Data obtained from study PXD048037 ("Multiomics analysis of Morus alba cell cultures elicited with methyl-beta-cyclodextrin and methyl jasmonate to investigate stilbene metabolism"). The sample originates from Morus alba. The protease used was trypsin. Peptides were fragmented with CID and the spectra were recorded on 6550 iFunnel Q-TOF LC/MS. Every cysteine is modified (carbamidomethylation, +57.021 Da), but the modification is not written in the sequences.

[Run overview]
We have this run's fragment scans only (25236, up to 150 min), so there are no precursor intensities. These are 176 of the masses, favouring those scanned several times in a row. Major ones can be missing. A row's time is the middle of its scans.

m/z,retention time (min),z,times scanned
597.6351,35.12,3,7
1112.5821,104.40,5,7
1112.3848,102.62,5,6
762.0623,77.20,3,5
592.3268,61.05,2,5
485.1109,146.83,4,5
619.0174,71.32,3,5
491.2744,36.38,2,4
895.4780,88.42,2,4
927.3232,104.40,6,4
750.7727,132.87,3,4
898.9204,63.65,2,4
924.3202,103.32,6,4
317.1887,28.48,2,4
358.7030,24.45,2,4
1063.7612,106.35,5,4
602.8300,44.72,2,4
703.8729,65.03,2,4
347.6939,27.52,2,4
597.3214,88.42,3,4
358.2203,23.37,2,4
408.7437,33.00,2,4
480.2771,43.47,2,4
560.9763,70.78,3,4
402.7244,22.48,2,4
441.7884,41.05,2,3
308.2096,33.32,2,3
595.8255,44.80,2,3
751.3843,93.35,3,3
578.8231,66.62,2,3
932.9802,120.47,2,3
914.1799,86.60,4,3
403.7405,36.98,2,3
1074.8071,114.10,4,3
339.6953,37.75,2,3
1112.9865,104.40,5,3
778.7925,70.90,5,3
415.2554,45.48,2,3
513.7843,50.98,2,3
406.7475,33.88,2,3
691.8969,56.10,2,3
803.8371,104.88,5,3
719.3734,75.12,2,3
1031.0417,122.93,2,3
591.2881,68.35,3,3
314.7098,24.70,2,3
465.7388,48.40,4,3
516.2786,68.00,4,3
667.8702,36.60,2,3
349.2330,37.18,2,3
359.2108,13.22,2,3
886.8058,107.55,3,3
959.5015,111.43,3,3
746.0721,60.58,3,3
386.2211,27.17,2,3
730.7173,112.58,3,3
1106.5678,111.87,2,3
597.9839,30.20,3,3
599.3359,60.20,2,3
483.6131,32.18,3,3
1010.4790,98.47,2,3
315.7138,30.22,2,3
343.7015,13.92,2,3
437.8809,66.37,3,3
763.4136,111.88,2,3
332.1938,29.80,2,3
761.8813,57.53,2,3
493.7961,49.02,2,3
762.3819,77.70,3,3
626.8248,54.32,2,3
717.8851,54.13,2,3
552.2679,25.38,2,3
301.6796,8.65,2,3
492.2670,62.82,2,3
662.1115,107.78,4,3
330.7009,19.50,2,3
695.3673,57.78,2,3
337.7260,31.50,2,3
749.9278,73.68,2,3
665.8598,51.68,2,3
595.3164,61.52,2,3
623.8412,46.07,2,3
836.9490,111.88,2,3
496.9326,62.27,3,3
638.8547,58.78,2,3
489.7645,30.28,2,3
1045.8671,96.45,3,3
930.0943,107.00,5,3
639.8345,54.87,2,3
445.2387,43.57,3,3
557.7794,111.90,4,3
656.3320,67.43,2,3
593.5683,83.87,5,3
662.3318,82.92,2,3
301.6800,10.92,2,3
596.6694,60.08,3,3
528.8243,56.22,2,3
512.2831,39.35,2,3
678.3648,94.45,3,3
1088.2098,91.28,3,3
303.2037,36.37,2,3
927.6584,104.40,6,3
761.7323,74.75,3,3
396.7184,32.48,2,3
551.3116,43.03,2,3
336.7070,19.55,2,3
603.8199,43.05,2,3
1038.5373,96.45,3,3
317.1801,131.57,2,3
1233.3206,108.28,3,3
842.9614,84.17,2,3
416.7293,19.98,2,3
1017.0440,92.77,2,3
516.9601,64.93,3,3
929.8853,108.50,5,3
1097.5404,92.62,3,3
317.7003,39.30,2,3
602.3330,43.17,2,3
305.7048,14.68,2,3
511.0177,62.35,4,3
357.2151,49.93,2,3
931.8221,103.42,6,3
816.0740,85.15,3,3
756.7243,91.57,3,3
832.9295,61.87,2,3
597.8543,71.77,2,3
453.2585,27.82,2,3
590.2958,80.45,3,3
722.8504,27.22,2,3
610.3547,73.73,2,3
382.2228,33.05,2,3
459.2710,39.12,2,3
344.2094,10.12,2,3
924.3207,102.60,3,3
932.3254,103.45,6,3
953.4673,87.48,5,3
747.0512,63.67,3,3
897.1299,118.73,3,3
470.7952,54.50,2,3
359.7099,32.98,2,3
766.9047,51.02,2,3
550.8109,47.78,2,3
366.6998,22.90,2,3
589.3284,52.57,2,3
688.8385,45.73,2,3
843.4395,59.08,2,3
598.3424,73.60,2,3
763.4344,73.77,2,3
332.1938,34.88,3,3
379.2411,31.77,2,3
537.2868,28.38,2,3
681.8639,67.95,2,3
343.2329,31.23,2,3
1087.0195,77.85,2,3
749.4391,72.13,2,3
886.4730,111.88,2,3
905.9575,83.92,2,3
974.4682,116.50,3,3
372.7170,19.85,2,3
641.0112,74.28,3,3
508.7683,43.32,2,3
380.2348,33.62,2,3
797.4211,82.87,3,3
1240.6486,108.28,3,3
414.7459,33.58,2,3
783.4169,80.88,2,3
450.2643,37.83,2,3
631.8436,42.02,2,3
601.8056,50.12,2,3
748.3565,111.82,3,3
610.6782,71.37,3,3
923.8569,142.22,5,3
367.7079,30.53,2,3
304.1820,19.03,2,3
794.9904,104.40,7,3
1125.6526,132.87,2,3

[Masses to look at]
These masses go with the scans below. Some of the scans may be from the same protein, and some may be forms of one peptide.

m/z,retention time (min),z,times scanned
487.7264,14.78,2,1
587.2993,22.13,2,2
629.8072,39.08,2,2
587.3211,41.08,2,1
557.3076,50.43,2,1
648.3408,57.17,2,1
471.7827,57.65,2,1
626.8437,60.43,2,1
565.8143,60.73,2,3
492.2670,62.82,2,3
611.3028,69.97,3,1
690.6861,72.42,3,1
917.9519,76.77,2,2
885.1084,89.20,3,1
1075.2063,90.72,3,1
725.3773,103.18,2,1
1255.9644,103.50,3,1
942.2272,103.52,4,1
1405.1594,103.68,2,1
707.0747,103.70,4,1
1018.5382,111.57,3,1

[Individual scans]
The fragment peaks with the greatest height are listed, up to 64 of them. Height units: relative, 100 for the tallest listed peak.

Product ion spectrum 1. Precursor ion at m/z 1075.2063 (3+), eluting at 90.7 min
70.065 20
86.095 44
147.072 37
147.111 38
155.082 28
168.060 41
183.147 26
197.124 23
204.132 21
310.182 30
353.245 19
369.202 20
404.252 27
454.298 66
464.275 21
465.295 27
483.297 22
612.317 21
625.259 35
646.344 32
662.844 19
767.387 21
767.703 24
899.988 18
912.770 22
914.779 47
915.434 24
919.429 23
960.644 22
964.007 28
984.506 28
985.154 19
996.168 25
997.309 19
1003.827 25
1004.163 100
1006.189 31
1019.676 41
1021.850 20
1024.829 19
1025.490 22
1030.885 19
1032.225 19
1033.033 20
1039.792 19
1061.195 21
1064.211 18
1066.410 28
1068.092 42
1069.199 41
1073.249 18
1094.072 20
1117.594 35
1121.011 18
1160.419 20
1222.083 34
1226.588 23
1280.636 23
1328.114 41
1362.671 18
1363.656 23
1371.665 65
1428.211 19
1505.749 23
Peptide: LTGPIPDSFGEFRGEDFYLVLSHNQLSGK - 0.90
Assigned peaks:
m/z 147.111: y1
m/z 204.132: y2
m/z 404.252: y4
m/z 646.344: y6
m/z 1222.083: y21^2
m/z 1371.665: y24^2
m/z 1428.211: y25^2
m/z 369.202: b4
m/z 1121.011: b20^2
m/z 1362.671: y24-H2O^2
m/z 197.124: b2-H2O
m/z 464.275: b5-H2O
m/z 1280.636: b23-H2O^2
m/z 1069.199: prec-H2O^3
m/z 70.065: immonium P
m/z 86.095: immonium L/I

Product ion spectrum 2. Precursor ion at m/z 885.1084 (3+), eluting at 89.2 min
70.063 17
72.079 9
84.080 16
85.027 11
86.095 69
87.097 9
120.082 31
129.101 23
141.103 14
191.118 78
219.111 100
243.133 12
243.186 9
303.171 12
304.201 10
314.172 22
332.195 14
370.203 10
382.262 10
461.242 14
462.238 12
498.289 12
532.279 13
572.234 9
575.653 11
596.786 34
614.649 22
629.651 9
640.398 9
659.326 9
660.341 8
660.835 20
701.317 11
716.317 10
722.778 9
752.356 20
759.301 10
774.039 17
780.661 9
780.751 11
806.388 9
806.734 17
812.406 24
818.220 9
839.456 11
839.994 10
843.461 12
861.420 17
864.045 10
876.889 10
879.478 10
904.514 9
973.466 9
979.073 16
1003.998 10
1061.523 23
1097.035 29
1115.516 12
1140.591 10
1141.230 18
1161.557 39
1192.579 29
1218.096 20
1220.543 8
Peptide: AFIEADEAEMLLKPLTEPGNSYSK - 0.90
Assigned peaks:
m/z 752.356: y7
m/z 1192.579: y11
m/z 596.786: y11^2
m/z 660.835: y12^2
m/z 839.456: y15^2
m/z 1003.998: y18^2
m/z 1061.523: y19^2
m/z 1097.035: y20^2
m/z 1161.557: y21^2
m/z 1218.096: y22^2
m/z 812.406: y22^3
m/z 861.420: y23^3
m/z 219.111: b2
m/z 332.195: b3
m/z 461.242: b4
m/z 532.279: b5
m/z 1220.543: b11
m/z 129.101: y1-H2O
m/z 191.118: a2
m/z 304.201: a3
m/z 243.133: internal IE
m/z 314.172: internal IEA
m/z 70.063: immonium P
m/z 84.080: immonium K-NH3
m/z 86.095: immonium L/I
m/z 120.082: immonium F
m/z 87.097: immonium L/I M+1

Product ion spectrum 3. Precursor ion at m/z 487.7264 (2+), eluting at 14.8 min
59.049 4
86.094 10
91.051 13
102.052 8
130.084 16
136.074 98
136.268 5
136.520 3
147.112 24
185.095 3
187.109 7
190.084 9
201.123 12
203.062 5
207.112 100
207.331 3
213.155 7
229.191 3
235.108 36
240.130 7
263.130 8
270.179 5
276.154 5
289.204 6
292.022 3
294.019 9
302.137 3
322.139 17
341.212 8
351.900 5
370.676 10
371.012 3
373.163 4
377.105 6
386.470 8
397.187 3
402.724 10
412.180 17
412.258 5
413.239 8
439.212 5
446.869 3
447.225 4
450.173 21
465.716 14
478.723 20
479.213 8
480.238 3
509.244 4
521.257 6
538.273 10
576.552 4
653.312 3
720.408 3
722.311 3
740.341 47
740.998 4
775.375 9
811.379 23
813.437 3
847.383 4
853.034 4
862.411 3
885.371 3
Peptide: YASDVYEK - 0.99
Assigned peaks:
m/z 147.112: y1
m/z 276.154: y2
m/z 653.312: y5
m/z 740.341: y6
m/z 370.676: y6^2
m/z 811.379: y7
m/z 235.108: b2
m/z 322.139: b3
m/z 130.084: y1-NH3
m/z 521.257: y4-NH3
m/z 397.187: y7-H2O^2
m/z 207.112: a2
m/z 478.723: prec-H2O^2
m/z 479.213: prec-NH3^2
m/z 136.074: immonium Y

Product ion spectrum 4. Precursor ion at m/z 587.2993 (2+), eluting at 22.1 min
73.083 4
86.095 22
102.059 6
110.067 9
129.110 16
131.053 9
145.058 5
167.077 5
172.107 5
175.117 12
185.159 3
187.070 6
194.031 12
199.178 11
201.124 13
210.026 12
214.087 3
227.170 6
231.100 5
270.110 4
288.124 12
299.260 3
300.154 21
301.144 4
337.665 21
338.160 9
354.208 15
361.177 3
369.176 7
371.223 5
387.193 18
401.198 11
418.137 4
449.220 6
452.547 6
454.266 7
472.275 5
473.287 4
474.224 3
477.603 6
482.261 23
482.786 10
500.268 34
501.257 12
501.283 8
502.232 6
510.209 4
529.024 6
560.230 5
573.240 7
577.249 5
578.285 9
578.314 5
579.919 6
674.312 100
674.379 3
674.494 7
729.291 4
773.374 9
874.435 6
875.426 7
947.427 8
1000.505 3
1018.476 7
Peptide: IGETVPGSEER - 0.90
Assigned peaks:
m/z 175.117: y1
m/z 577.249: y5
m/z 674.312: y6
m/z 337.665: y6^2
m/z 773.374: y7
m/z 387.193: y7^2
m/z 874.435: y8
m/z 502.232: y9^2
m/z 300.154: b3
m/z 401.198: b4
m/z 500.268: b5
m/z 560.230: y5-NH3
m/z 482.261: b5-H2O
m/z 472.275: a5
m/z 578.285: prec-H2O^2
m/z 145.058: internal GS
m/z 187.070: internal GE
m/z 201.124: internal TV
m/z 86.095: immonium L/I

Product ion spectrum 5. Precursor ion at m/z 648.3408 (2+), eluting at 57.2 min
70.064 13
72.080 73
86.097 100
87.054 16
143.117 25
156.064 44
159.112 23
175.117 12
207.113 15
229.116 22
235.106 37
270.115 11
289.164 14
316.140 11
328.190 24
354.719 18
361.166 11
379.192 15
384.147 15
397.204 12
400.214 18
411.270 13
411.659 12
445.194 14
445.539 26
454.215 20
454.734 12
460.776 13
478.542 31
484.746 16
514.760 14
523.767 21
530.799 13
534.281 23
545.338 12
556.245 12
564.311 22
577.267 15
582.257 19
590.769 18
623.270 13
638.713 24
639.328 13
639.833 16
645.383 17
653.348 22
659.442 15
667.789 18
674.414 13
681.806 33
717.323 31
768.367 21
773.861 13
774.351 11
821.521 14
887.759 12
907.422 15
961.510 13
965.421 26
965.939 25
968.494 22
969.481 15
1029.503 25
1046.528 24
Peptide: [+27.9949]-SLVSLDLNHNR - 0.65; or S[+27.9949]LVSLDLNHNR - 0.25
Assigned peaks (best match):
m/z 175.117: y1
m/z 289.164: y2
m/z 653.348: y5
m/z 768.367: y6
m/z 968.494: y8
m/z 484.746: y8^2
m/z 534.281: y9^2
m/z 229.116: b2
m/z 328.190: b3
m/z 397.204: b4-H2O
m/z 639.328: prec-H2O^2
m/z 639.833: prec-NH3^2
m/z 72.080: immonium V
m/z 86.097: immonium L/I
m/z 87.054: immonium N

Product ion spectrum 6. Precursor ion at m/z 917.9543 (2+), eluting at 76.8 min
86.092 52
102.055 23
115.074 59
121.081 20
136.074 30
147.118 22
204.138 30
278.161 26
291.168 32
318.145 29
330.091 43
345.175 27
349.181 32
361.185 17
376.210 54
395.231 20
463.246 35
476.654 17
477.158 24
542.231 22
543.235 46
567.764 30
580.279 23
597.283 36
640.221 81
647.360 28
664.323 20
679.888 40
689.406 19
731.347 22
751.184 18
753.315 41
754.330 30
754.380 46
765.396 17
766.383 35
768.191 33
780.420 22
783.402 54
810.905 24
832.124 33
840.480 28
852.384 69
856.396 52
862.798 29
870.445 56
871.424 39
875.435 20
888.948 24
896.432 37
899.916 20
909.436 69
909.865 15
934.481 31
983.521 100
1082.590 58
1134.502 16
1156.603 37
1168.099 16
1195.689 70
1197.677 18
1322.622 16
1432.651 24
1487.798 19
Peptide: [+27.9949]-GEDFYLVLSHNQLSGK - 0.90
Assigned peaks:
m/z 204.138: y2
m/z 291.168: y3
m/z 783.402: y7
m/z 870.445: y8
m/z 983.521: y9
m/z 1082.590: y10
m/z 1195.689: y11
m/z 679.888: y12^2
m/z 875.435: y15^2
m/z 330.091: b3
m/z 477.158: b4
m/z 640.221: b5
m/z 753.315: b6
m/z 852.384: b7
m/z 765.396: y7-H2O
m/z 766.383: y7-NH3
m/z 1487.798: y13-H2O
m/z 909.436: prec-NH3^2
m/z 102.055: immonium E
m/z 136.074: immonium Y

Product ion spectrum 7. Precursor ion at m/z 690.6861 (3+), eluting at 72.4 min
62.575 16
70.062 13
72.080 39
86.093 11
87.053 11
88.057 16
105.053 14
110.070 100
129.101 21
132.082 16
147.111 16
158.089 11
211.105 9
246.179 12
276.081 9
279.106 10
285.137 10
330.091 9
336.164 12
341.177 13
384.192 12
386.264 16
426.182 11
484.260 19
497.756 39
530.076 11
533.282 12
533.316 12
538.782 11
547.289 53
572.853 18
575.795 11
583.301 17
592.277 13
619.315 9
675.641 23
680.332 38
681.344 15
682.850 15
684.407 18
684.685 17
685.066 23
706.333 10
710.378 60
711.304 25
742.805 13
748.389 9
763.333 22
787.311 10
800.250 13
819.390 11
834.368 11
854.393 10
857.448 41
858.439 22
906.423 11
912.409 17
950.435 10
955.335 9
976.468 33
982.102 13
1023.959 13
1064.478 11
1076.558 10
Peptide: not identified

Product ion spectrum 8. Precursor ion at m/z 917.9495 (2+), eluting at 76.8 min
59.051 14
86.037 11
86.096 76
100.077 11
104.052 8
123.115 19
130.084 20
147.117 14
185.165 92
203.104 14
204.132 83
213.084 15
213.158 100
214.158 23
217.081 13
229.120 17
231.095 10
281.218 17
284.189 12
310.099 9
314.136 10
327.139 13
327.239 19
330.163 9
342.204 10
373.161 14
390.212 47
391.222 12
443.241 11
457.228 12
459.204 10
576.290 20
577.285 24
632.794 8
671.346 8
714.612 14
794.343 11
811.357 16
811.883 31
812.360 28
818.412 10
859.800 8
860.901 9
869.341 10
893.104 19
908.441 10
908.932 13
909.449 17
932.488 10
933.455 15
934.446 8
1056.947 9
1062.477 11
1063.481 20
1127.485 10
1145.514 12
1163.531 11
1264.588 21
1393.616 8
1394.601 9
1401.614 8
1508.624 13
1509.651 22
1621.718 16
Peptide: IVIDETTEDELWWGK as its M+1 isotope - 0.90
Assigned peaks:
m/z 204.132: y2
m/z 390.212: y3
m/z 576.290: y4
m/z 818.412: y6
m/z 933.455: y7
m/z 1062.477: y8
m/z 1163.531: y9
m/z 1264.588: y10
m/z 632.794: y10^2
m/z 1393.616: y11
m/z 1508.624: y12
m/z 1621.718: y13
m/z 811.357: y13^2
m/z 860.901: y14^2
m/z 213.158: b2
m/z 671.346: b6
m/z 1145.514: b10
m/z 130.084: y1-NH3
m/z 1127.485: b10-H2O
m/z 185.165: a2
m/z 908.441: prec-H2O^2
m/z 908.932: prec-NH3^2
m/z 213.084: internal ET-H2O
m/z 231.095: internal ET
m/z 373.161: internal WW
m/z 457.228: internal VIDE
m/z 459.204: internal IDET
m/z 86.096: immonium L/I
m/z 1063.481: y8 M+1

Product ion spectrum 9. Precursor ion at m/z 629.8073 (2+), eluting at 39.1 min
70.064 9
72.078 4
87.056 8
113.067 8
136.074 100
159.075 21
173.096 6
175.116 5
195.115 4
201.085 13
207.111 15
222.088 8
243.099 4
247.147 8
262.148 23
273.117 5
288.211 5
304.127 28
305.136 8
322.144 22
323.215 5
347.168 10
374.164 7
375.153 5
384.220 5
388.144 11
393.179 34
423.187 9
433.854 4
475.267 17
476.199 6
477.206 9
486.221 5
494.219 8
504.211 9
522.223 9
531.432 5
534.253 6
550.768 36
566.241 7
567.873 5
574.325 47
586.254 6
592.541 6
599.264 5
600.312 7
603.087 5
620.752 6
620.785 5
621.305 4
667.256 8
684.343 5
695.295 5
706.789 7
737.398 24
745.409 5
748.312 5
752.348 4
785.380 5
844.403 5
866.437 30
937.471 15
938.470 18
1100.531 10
Peptide: ASYAEYVNVSR - 0.75
Assigned peaks:
m/z 175.116: y1
m/z 262.148: y2
m/z 475.267: y4
m/z 574.325: y5
m/z 737.398: y6
m/z 866.437: y7
m/z 937.471: y8
m/z 1100.531: y9
m/z 550.768: y9^2
m/z 159.075: b2
m/z 322.144: b3
m/z 393.179: b4
m/z 522.223: b5
m/z 304.127: b3-H2O
m/z 504.211: b5-H2O
m/z 494.219: a5
m/z 621.305: prec-NH3^2
m/z 201.085: internal AE
m/z 72.078: immonium V
m/z 87.056: immonium N
m/z 136.074: immonium Y

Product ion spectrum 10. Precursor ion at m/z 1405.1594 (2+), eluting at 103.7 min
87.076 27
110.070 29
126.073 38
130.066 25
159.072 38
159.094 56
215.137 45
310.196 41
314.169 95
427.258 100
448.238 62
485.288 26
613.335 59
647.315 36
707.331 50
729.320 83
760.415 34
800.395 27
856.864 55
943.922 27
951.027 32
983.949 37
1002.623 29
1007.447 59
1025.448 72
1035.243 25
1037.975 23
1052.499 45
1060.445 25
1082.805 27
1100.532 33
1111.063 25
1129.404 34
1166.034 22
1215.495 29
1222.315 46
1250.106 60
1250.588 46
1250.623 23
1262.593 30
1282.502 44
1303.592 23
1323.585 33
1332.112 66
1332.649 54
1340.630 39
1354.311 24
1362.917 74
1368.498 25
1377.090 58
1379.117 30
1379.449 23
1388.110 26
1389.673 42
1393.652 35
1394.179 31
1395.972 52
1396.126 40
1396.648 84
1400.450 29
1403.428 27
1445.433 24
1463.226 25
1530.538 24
Peptide: none found

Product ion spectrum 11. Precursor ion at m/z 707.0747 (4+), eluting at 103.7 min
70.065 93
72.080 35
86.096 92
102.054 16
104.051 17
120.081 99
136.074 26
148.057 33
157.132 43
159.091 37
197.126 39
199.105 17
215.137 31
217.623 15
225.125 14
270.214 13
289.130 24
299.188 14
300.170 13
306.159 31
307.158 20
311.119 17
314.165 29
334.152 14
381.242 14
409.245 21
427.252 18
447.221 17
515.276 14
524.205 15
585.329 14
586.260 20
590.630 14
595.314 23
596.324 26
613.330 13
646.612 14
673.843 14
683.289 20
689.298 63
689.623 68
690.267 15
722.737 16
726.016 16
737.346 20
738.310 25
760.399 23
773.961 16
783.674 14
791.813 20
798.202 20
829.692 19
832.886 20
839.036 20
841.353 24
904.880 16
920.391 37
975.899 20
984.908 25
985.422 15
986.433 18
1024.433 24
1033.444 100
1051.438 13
Peptide: no confident match

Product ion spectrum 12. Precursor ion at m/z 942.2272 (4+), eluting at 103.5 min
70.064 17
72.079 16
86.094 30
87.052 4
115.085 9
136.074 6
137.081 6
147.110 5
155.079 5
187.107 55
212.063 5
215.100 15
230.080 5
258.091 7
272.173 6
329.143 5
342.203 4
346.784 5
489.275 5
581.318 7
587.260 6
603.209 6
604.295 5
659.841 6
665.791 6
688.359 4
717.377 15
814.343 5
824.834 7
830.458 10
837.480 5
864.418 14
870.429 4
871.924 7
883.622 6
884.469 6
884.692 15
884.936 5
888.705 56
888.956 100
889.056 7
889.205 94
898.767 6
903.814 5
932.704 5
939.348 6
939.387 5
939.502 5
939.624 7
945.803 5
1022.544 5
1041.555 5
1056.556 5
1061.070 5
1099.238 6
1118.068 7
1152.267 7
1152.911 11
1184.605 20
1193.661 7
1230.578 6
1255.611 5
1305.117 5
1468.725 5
Peptide: DVPCETDQLSHVYTFILRPDATYTILIDNVEK - 0.90
Assigned peaks:
m/z 147.110: y1
m/z 489.275: y4
m/z 604.295: y5
m/z 717.377: y6
m/z 830.458: y7
m/z 1061.070: y18^2
m/z 1152.267: y29^3
m/z 1184.605: y30^3
m/z 888.705: y30^4
m/z 215.100: b2
m/z 1468.725: b25^2
m/z 587.260: y5-NH3
m/z 814.343: b14-H2O^2
m/z 187.107: a2
m/z 342.203: internal LID
m/z 603.209: internal PCETD
m/z 70.064: immonium P
m/z 72.079: immonium V
m/z 86.094: immonium L/I
m/z 136.074: immonium Y
m/z 888.956: y30^4 M+1
m/z 889.205: y30^4 M+2

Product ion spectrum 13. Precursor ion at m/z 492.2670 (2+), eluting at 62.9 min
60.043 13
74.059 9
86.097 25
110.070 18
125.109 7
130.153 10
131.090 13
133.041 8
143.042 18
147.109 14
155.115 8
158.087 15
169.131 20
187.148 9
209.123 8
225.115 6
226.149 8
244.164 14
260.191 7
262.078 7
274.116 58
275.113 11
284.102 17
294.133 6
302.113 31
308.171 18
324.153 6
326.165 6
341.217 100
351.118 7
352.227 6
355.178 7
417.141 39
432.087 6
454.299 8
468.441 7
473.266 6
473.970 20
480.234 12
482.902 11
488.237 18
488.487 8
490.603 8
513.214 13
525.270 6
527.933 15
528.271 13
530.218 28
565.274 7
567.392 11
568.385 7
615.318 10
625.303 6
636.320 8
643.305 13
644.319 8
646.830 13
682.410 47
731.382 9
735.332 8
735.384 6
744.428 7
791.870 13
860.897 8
Peptide: DWDLLPPK - 0.99
Assigned peaks:
m/z 244.164: y2
m/z 341.217: y3
m/z 454.299: y4
m/z 567.392: y5
m/z 682.410: y6
m/z 302.113: b2
m/z 417.141: b3
m/z 530.218: b4
m/z 643.305: b5
m/z 284.102: b2-H2O
m/z 625.303: b5-H2O
m/z 274.116: a2
m/z 86.097: immonium L/I

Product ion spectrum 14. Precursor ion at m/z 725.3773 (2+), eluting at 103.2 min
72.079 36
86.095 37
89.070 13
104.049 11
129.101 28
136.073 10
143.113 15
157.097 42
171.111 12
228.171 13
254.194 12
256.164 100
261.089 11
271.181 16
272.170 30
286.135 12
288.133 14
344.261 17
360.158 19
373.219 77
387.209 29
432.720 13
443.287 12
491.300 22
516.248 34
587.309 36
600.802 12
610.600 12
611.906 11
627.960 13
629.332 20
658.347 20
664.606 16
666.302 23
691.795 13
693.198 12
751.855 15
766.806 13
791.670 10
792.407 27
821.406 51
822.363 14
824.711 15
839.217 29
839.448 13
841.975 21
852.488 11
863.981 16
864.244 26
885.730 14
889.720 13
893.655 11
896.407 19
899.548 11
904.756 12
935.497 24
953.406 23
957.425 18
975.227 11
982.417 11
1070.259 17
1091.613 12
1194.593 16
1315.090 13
Peptide: [+43.0058]-IVMELYADVTPR - 0.90
Assigned peaks:
m/z 272.170: y2
m/z 373.219: y3
m/z 587.309: y5
m/z 658.347: y6
m/z 821.406: y7
m/z 1194.593: y10
m/z 157.097: b1
m/z 256.164: b2
m/z 387.209: b3
m/z 516.248: b4
m/z 629.332: b5
m/z 792.407: b6
m/z 129.101: a1
m/z 228.171: a2
m/z 261.089: internal ME
m/z 360.158: internal VME
m/z 72.079: immonium V
m/z 86.095: immonium L/I
m/z 136.073: immonium Y

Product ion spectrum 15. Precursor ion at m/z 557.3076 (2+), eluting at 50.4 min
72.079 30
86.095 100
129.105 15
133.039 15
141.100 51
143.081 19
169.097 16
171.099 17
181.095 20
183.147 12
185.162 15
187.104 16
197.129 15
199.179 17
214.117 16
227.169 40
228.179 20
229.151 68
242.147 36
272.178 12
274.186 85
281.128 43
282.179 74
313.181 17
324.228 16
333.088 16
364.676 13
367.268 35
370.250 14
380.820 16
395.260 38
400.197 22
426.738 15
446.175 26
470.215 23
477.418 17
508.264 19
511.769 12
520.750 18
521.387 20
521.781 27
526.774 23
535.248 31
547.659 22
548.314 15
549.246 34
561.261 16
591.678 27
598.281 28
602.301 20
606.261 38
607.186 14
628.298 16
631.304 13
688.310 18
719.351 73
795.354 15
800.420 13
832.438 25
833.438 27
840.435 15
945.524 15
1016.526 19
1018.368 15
Peptide: APLIIGCDVR - 0.95
Assigned peaks:
m/z 274.186: y2
m/z 549.246: y4
m/z 606.261: y5
m/z 719.351: y6
m/z 832.438: y7
m/z 945.524: y8
m/z 521.781: y9^2
m/z 169.097: b2
m/z 282.179: b3
m/z 395.260: b4
m/z 840.435: b8
m/z 141.100: a2
m/z 367.268: a4
m/z 324.228: internal PLI
m/z 333.088: internal GCD
m/z 72.079: immonium V
m/z 86.095: immonium L/I
m/z 833.438: y7 M+1

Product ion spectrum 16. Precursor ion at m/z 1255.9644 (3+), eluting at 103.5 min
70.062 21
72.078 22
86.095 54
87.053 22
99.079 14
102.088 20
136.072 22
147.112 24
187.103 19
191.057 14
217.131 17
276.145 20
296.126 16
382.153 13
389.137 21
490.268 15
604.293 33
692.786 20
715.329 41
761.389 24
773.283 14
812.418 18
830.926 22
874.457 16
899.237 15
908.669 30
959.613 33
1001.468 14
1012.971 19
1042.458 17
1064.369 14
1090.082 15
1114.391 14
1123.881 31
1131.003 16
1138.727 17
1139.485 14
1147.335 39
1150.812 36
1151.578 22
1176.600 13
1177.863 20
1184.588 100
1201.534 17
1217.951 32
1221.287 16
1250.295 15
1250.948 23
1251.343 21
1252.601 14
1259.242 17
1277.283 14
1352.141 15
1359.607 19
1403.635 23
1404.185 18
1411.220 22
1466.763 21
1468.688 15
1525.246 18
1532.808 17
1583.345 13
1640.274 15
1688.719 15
The same neutral mass as scan 12, at another charge and at about the same time. Recurring here: that scan's y1, y5 and y30^3.
Peptide: DVPCETDQLSHVYTFILRPDATYTILIDNVEK - 0.60
Assigned peaks:
m/z 147.112: y1
m/z 604.293: y5
m/z 874.457: y15^2
m/z 1532.808: y26^2
m/z 1583.345: y27^2
m/z 1184.588: y30^3
m/z 1468.688: b25^2
m/z 1525.246: b26^2
m/z 1466.763: y25-NH3^2
m/z 1001.468: b17-NH3^2
m/z 1403.635: b24-NH3^2
m/z 1250.295: prec-NH3^3
m/z 72.078: immonium V
m/z 86.095: immonium L/I

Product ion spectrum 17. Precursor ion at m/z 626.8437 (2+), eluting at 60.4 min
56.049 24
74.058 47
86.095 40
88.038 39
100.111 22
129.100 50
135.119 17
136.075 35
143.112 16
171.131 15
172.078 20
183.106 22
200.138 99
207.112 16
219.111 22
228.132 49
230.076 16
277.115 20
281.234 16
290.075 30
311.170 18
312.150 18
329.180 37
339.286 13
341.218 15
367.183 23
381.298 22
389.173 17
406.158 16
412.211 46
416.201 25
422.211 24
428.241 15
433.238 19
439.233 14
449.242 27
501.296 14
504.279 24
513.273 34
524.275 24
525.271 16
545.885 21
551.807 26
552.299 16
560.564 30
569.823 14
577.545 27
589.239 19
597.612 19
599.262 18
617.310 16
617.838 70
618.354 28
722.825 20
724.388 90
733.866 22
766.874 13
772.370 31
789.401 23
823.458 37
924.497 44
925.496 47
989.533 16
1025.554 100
Peptide: NLTTVSIFTEK - 0.99
Assigned peaks:
m/z 524.275: y4
m/z 724.388: y6
m/z 823.458: y7
m/z 924.497: y8
m/z 1025.554: y9
m/z 513.273: y9^2
m/z 569.823: y10^2
m/z 228.132: b2
m/z 329.180: b3
m/z 504.279: y9-H2O^2
m/z 311.170: b3-H2O
m/z 312.150: b3-NH3
m/z 412.211: b4-H2O
m/z 200.138: a2
m/z 617.838: prec-H2O^2
m/z 449.242: internal SIFT
m/z 86.095: immonium L/I
m/z 925.496: y8 M+1

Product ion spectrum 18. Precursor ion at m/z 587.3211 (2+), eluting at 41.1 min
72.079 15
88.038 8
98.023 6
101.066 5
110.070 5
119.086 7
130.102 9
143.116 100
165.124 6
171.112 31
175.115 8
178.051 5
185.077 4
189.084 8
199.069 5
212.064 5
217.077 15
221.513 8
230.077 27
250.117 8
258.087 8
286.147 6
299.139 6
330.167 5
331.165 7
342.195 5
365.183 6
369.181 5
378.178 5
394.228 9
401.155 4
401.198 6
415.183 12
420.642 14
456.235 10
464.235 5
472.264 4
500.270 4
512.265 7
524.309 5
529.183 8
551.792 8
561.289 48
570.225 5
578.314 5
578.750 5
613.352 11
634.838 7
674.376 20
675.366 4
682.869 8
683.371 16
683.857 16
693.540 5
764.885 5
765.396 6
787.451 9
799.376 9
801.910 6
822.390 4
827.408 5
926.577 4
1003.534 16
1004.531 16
Peptide: AVSELIPSTEK - 0.98
Assigned peaks:
m/z 464.235: y4
m/z 561.289: y5
m/z 674.376: y6
m/z 787.451: y7
m/z 394.228: y7^2
m/z 1003.534: y9
m/z 171.112: b2
m/z 500.270: b5
m/z 613.352: b6
m/z 369.181: b4-H2O
m/z 143.116: a2
m/z 578.314: prec-H2O^2
m/z 330.167: internal SEL
m/z 415.183: internal PSTE
m/z 72.079: immonium V
m/z 1004.531: y9 M+1

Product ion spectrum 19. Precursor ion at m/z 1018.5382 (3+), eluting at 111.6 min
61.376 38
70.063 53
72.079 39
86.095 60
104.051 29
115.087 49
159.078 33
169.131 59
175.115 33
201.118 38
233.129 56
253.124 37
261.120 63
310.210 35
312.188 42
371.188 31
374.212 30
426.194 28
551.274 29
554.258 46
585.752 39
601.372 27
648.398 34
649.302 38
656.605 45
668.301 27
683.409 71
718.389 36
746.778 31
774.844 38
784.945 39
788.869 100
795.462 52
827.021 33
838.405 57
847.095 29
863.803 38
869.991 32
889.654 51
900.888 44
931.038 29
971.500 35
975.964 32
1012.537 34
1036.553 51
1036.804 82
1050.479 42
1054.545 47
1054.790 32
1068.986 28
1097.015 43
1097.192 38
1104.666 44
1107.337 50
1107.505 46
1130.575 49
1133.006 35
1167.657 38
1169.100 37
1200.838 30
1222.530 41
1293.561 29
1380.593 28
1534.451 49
Peptide: EGALPTLLPVLPYLPVSADGPDGLNYESR - 0.90
Assigned peaks:
m/z 554.258: y4
m/z 668.301: y5
m/z 838.405: y7
m/z 1050.479: y9
m/z 1107.505: y10
m/z 1222.530: y11
m/z 1293.561: y12
m/z 1380.593: y13
m/z 788.869: y15^2
m/z 371.188: b4
m/z 795.462: b8
m/z 1104.666: b11
m/z 551.274: b6-H2O
m/z 159.078: a2
m/z 1012.537: prec-H2O^3
m/z 310.210: internal LPV
m/z 683.409: internal PVLPYL
m/z 70.063: immonium P
m/z 72.079: immonium V
m/z 86.095: immonium L/I

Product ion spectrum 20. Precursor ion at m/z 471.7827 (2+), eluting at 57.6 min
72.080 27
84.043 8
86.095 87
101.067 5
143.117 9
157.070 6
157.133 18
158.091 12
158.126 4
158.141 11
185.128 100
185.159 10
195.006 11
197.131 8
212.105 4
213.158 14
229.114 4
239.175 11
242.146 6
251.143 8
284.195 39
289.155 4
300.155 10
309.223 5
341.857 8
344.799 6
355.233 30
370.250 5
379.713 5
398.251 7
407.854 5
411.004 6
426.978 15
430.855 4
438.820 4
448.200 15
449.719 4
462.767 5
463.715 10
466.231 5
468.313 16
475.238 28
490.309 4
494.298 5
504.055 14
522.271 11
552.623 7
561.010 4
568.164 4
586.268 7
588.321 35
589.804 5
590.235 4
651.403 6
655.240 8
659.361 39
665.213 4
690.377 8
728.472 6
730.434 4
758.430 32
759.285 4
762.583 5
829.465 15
Peptide: LAVALWNR - 0.98
Assigned peaks:
m/z 475.238: y3
m/z 588.321: y4
m/z 659.361: y5
m/z 758.430: y6
m/z 379.713: y6^2
m/z 829.465: y7
m/z 185.128: b2
m/z 284.195: b3
m/z 355.233: b4
m/z 468.313: b5
m/z 158.091: y1-NH3
m/z 157.133: a2
m/z 462.767: prec-H2O^2
m/z 242.146: internal AVA
m/z 72.080: immonium V
m/z 86.095: immonium L/I

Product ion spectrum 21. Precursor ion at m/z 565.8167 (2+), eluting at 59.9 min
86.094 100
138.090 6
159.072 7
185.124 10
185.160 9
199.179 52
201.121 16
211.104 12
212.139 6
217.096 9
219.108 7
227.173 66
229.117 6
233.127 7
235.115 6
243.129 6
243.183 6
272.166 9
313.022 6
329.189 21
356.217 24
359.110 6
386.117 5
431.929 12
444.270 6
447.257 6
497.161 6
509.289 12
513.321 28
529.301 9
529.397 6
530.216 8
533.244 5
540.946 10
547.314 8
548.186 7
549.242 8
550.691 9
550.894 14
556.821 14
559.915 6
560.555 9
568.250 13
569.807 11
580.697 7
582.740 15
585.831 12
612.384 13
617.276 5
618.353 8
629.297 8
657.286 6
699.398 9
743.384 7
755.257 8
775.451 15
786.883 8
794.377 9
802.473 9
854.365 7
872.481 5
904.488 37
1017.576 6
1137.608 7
Peptide: no confident match

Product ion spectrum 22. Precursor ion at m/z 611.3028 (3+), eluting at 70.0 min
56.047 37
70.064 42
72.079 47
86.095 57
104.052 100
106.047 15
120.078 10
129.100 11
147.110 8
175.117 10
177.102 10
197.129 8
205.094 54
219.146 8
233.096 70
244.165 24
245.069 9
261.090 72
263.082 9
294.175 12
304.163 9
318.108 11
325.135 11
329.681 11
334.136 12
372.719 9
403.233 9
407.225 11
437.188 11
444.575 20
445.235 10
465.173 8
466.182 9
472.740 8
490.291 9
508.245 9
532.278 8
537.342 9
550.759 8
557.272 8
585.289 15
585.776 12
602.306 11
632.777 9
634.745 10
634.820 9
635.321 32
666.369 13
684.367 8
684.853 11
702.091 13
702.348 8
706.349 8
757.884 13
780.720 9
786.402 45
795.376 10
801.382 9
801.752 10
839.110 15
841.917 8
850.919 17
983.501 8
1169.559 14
Peptide: MEGFVVGEYYHLYPK - 0.90
Assigned peaks:
m/z 147.110: y1
m/z 244.165: y2
m/z 407.225: y3
m/z 983.501: y7
m/z 1169.559: y9
m/z 585.289: y9^2
m/z 634.820: y10^2
m/z 684.367: y11^2
m/z 757.884: y12^2
m/z 786.402: y13^2
m/z 850.919: y14^2
m/z 261.090: b2
m/z 318.108: b3
m/z 465.173: b4
m/z 129.100: y1-H2O
m/z 841.917: y14-H2O^2
m/z 233.096: a2
m/z 177.102: internal GF-CO
m/z 205.094: internal GF
m/z 304.163: internal GFV
m/z 334.136: internal EGF
m/z 403.233: internal GFVV
m/z 70.064: immonium P
m/z 72.079: immonium V
m/z 86.095: immonium L/I
m/z 104.052: immonium M

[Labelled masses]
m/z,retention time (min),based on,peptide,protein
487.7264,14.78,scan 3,YASDVYEK,Superoxide dismutase (W9RUJ9)
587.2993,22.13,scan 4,IGETVPGSEER,KH domain-containing protein (W9QPS3)
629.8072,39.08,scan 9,ASYAEYVNVSR (uncertain),-
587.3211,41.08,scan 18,AVSELIPSTEK,WPP domain-containing protein (W9RR90)
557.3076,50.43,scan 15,APLIIGCDVR,Alpha-galactosidase (W9SAU4)
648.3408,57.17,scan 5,[+27.9949]-SLVSLDLNHNR (site uncertain),Polygalacturonase inhibitor (W9SID6)
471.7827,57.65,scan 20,LAVALWNR,Alpha-galactosidase (W9SAU4)
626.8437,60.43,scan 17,NLTTVSIFTEK,WPP domain-containing protein (W9RR90)
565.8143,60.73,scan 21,unknown,-
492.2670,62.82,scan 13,DWDLLPPK,Calreticulin (W9RAX3)
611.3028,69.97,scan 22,MEGFVVGEYYHLYPK,NADP-dependent alkenal double bond reductase P2 (W9S476)
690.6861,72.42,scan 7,unknown,-
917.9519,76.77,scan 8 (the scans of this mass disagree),IVIDETTEDELWWGK as its M+1 isotope,phosphoenolpyruvate carboxykinase (ATP) (W9RZL3)
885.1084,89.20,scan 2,AFIEADEAEMLLKPLTEPGNSYSK,WPP domain-containing protein (W9RR90)
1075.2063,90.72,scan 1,LTGPIPDSFGEFRGEDFYLVLSHNQLSGK,Polygalacturonase inhibitor (W9SID6)
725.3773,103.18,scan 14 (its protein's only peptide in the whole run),[+43.0058]-IVMELYADVTPR,Peptidyl-prolyl cis-trans isomerase (W9RZB7) (rests on one peptide)
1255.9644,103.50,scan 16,DVPCETDQLSHVYTFILRPDATYTILIDNVEK (uncertain),"Calreticulin (W9RAX3), if the peptide is right"
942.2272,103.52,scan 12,DVPCETDQLSHVYTFILRPDATYTILIDNVEK,Calreticulin (W9RAX3)
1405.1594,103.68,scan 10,unknown,-
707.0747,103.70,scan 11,unknown,-
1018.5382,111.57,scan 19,EGALPTLLPVLPYLPVSADGPDGLNYESR,KH domain-containing protein (W9QPS3)

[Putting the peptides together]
- Scans 1, 5 and 6: 3 peptides of Polygalacturonase inhibitor (L484_028058, W9SID6, Morus notabilis). These scans cover residues 181-209 and 265-275 of its 333 residues.
- Scans 2, 17 and 18: 3 peptides of WPP domain-containing protein (L484_001000, W9RR90, Morus notabilis). These scans cover residues 35-45, 132-155 and 260-270 of its 540 residues.
- Scans 4 and 19: 2 peptides of KH domain-containing protein (L484_013579, W9QPS3, Morus notabilis). These scans cover residues 78-88 and 448-476 of its 667 residues.
- Scans 12 and 13: 2 peptides of Calreticulin (L484_004111, W9RAX3, Morus notabilis). These scans cover residues 166-197 and 205-212 of its 438 residues. Scan 16 may belong here too.
- Scans 15 and 20: 2 peptides of Alpha-galactosidase (L484_011230, W9SAU4, Morus notabilis). These scans cover residues 288-297 and 348-355 of its 420 residues.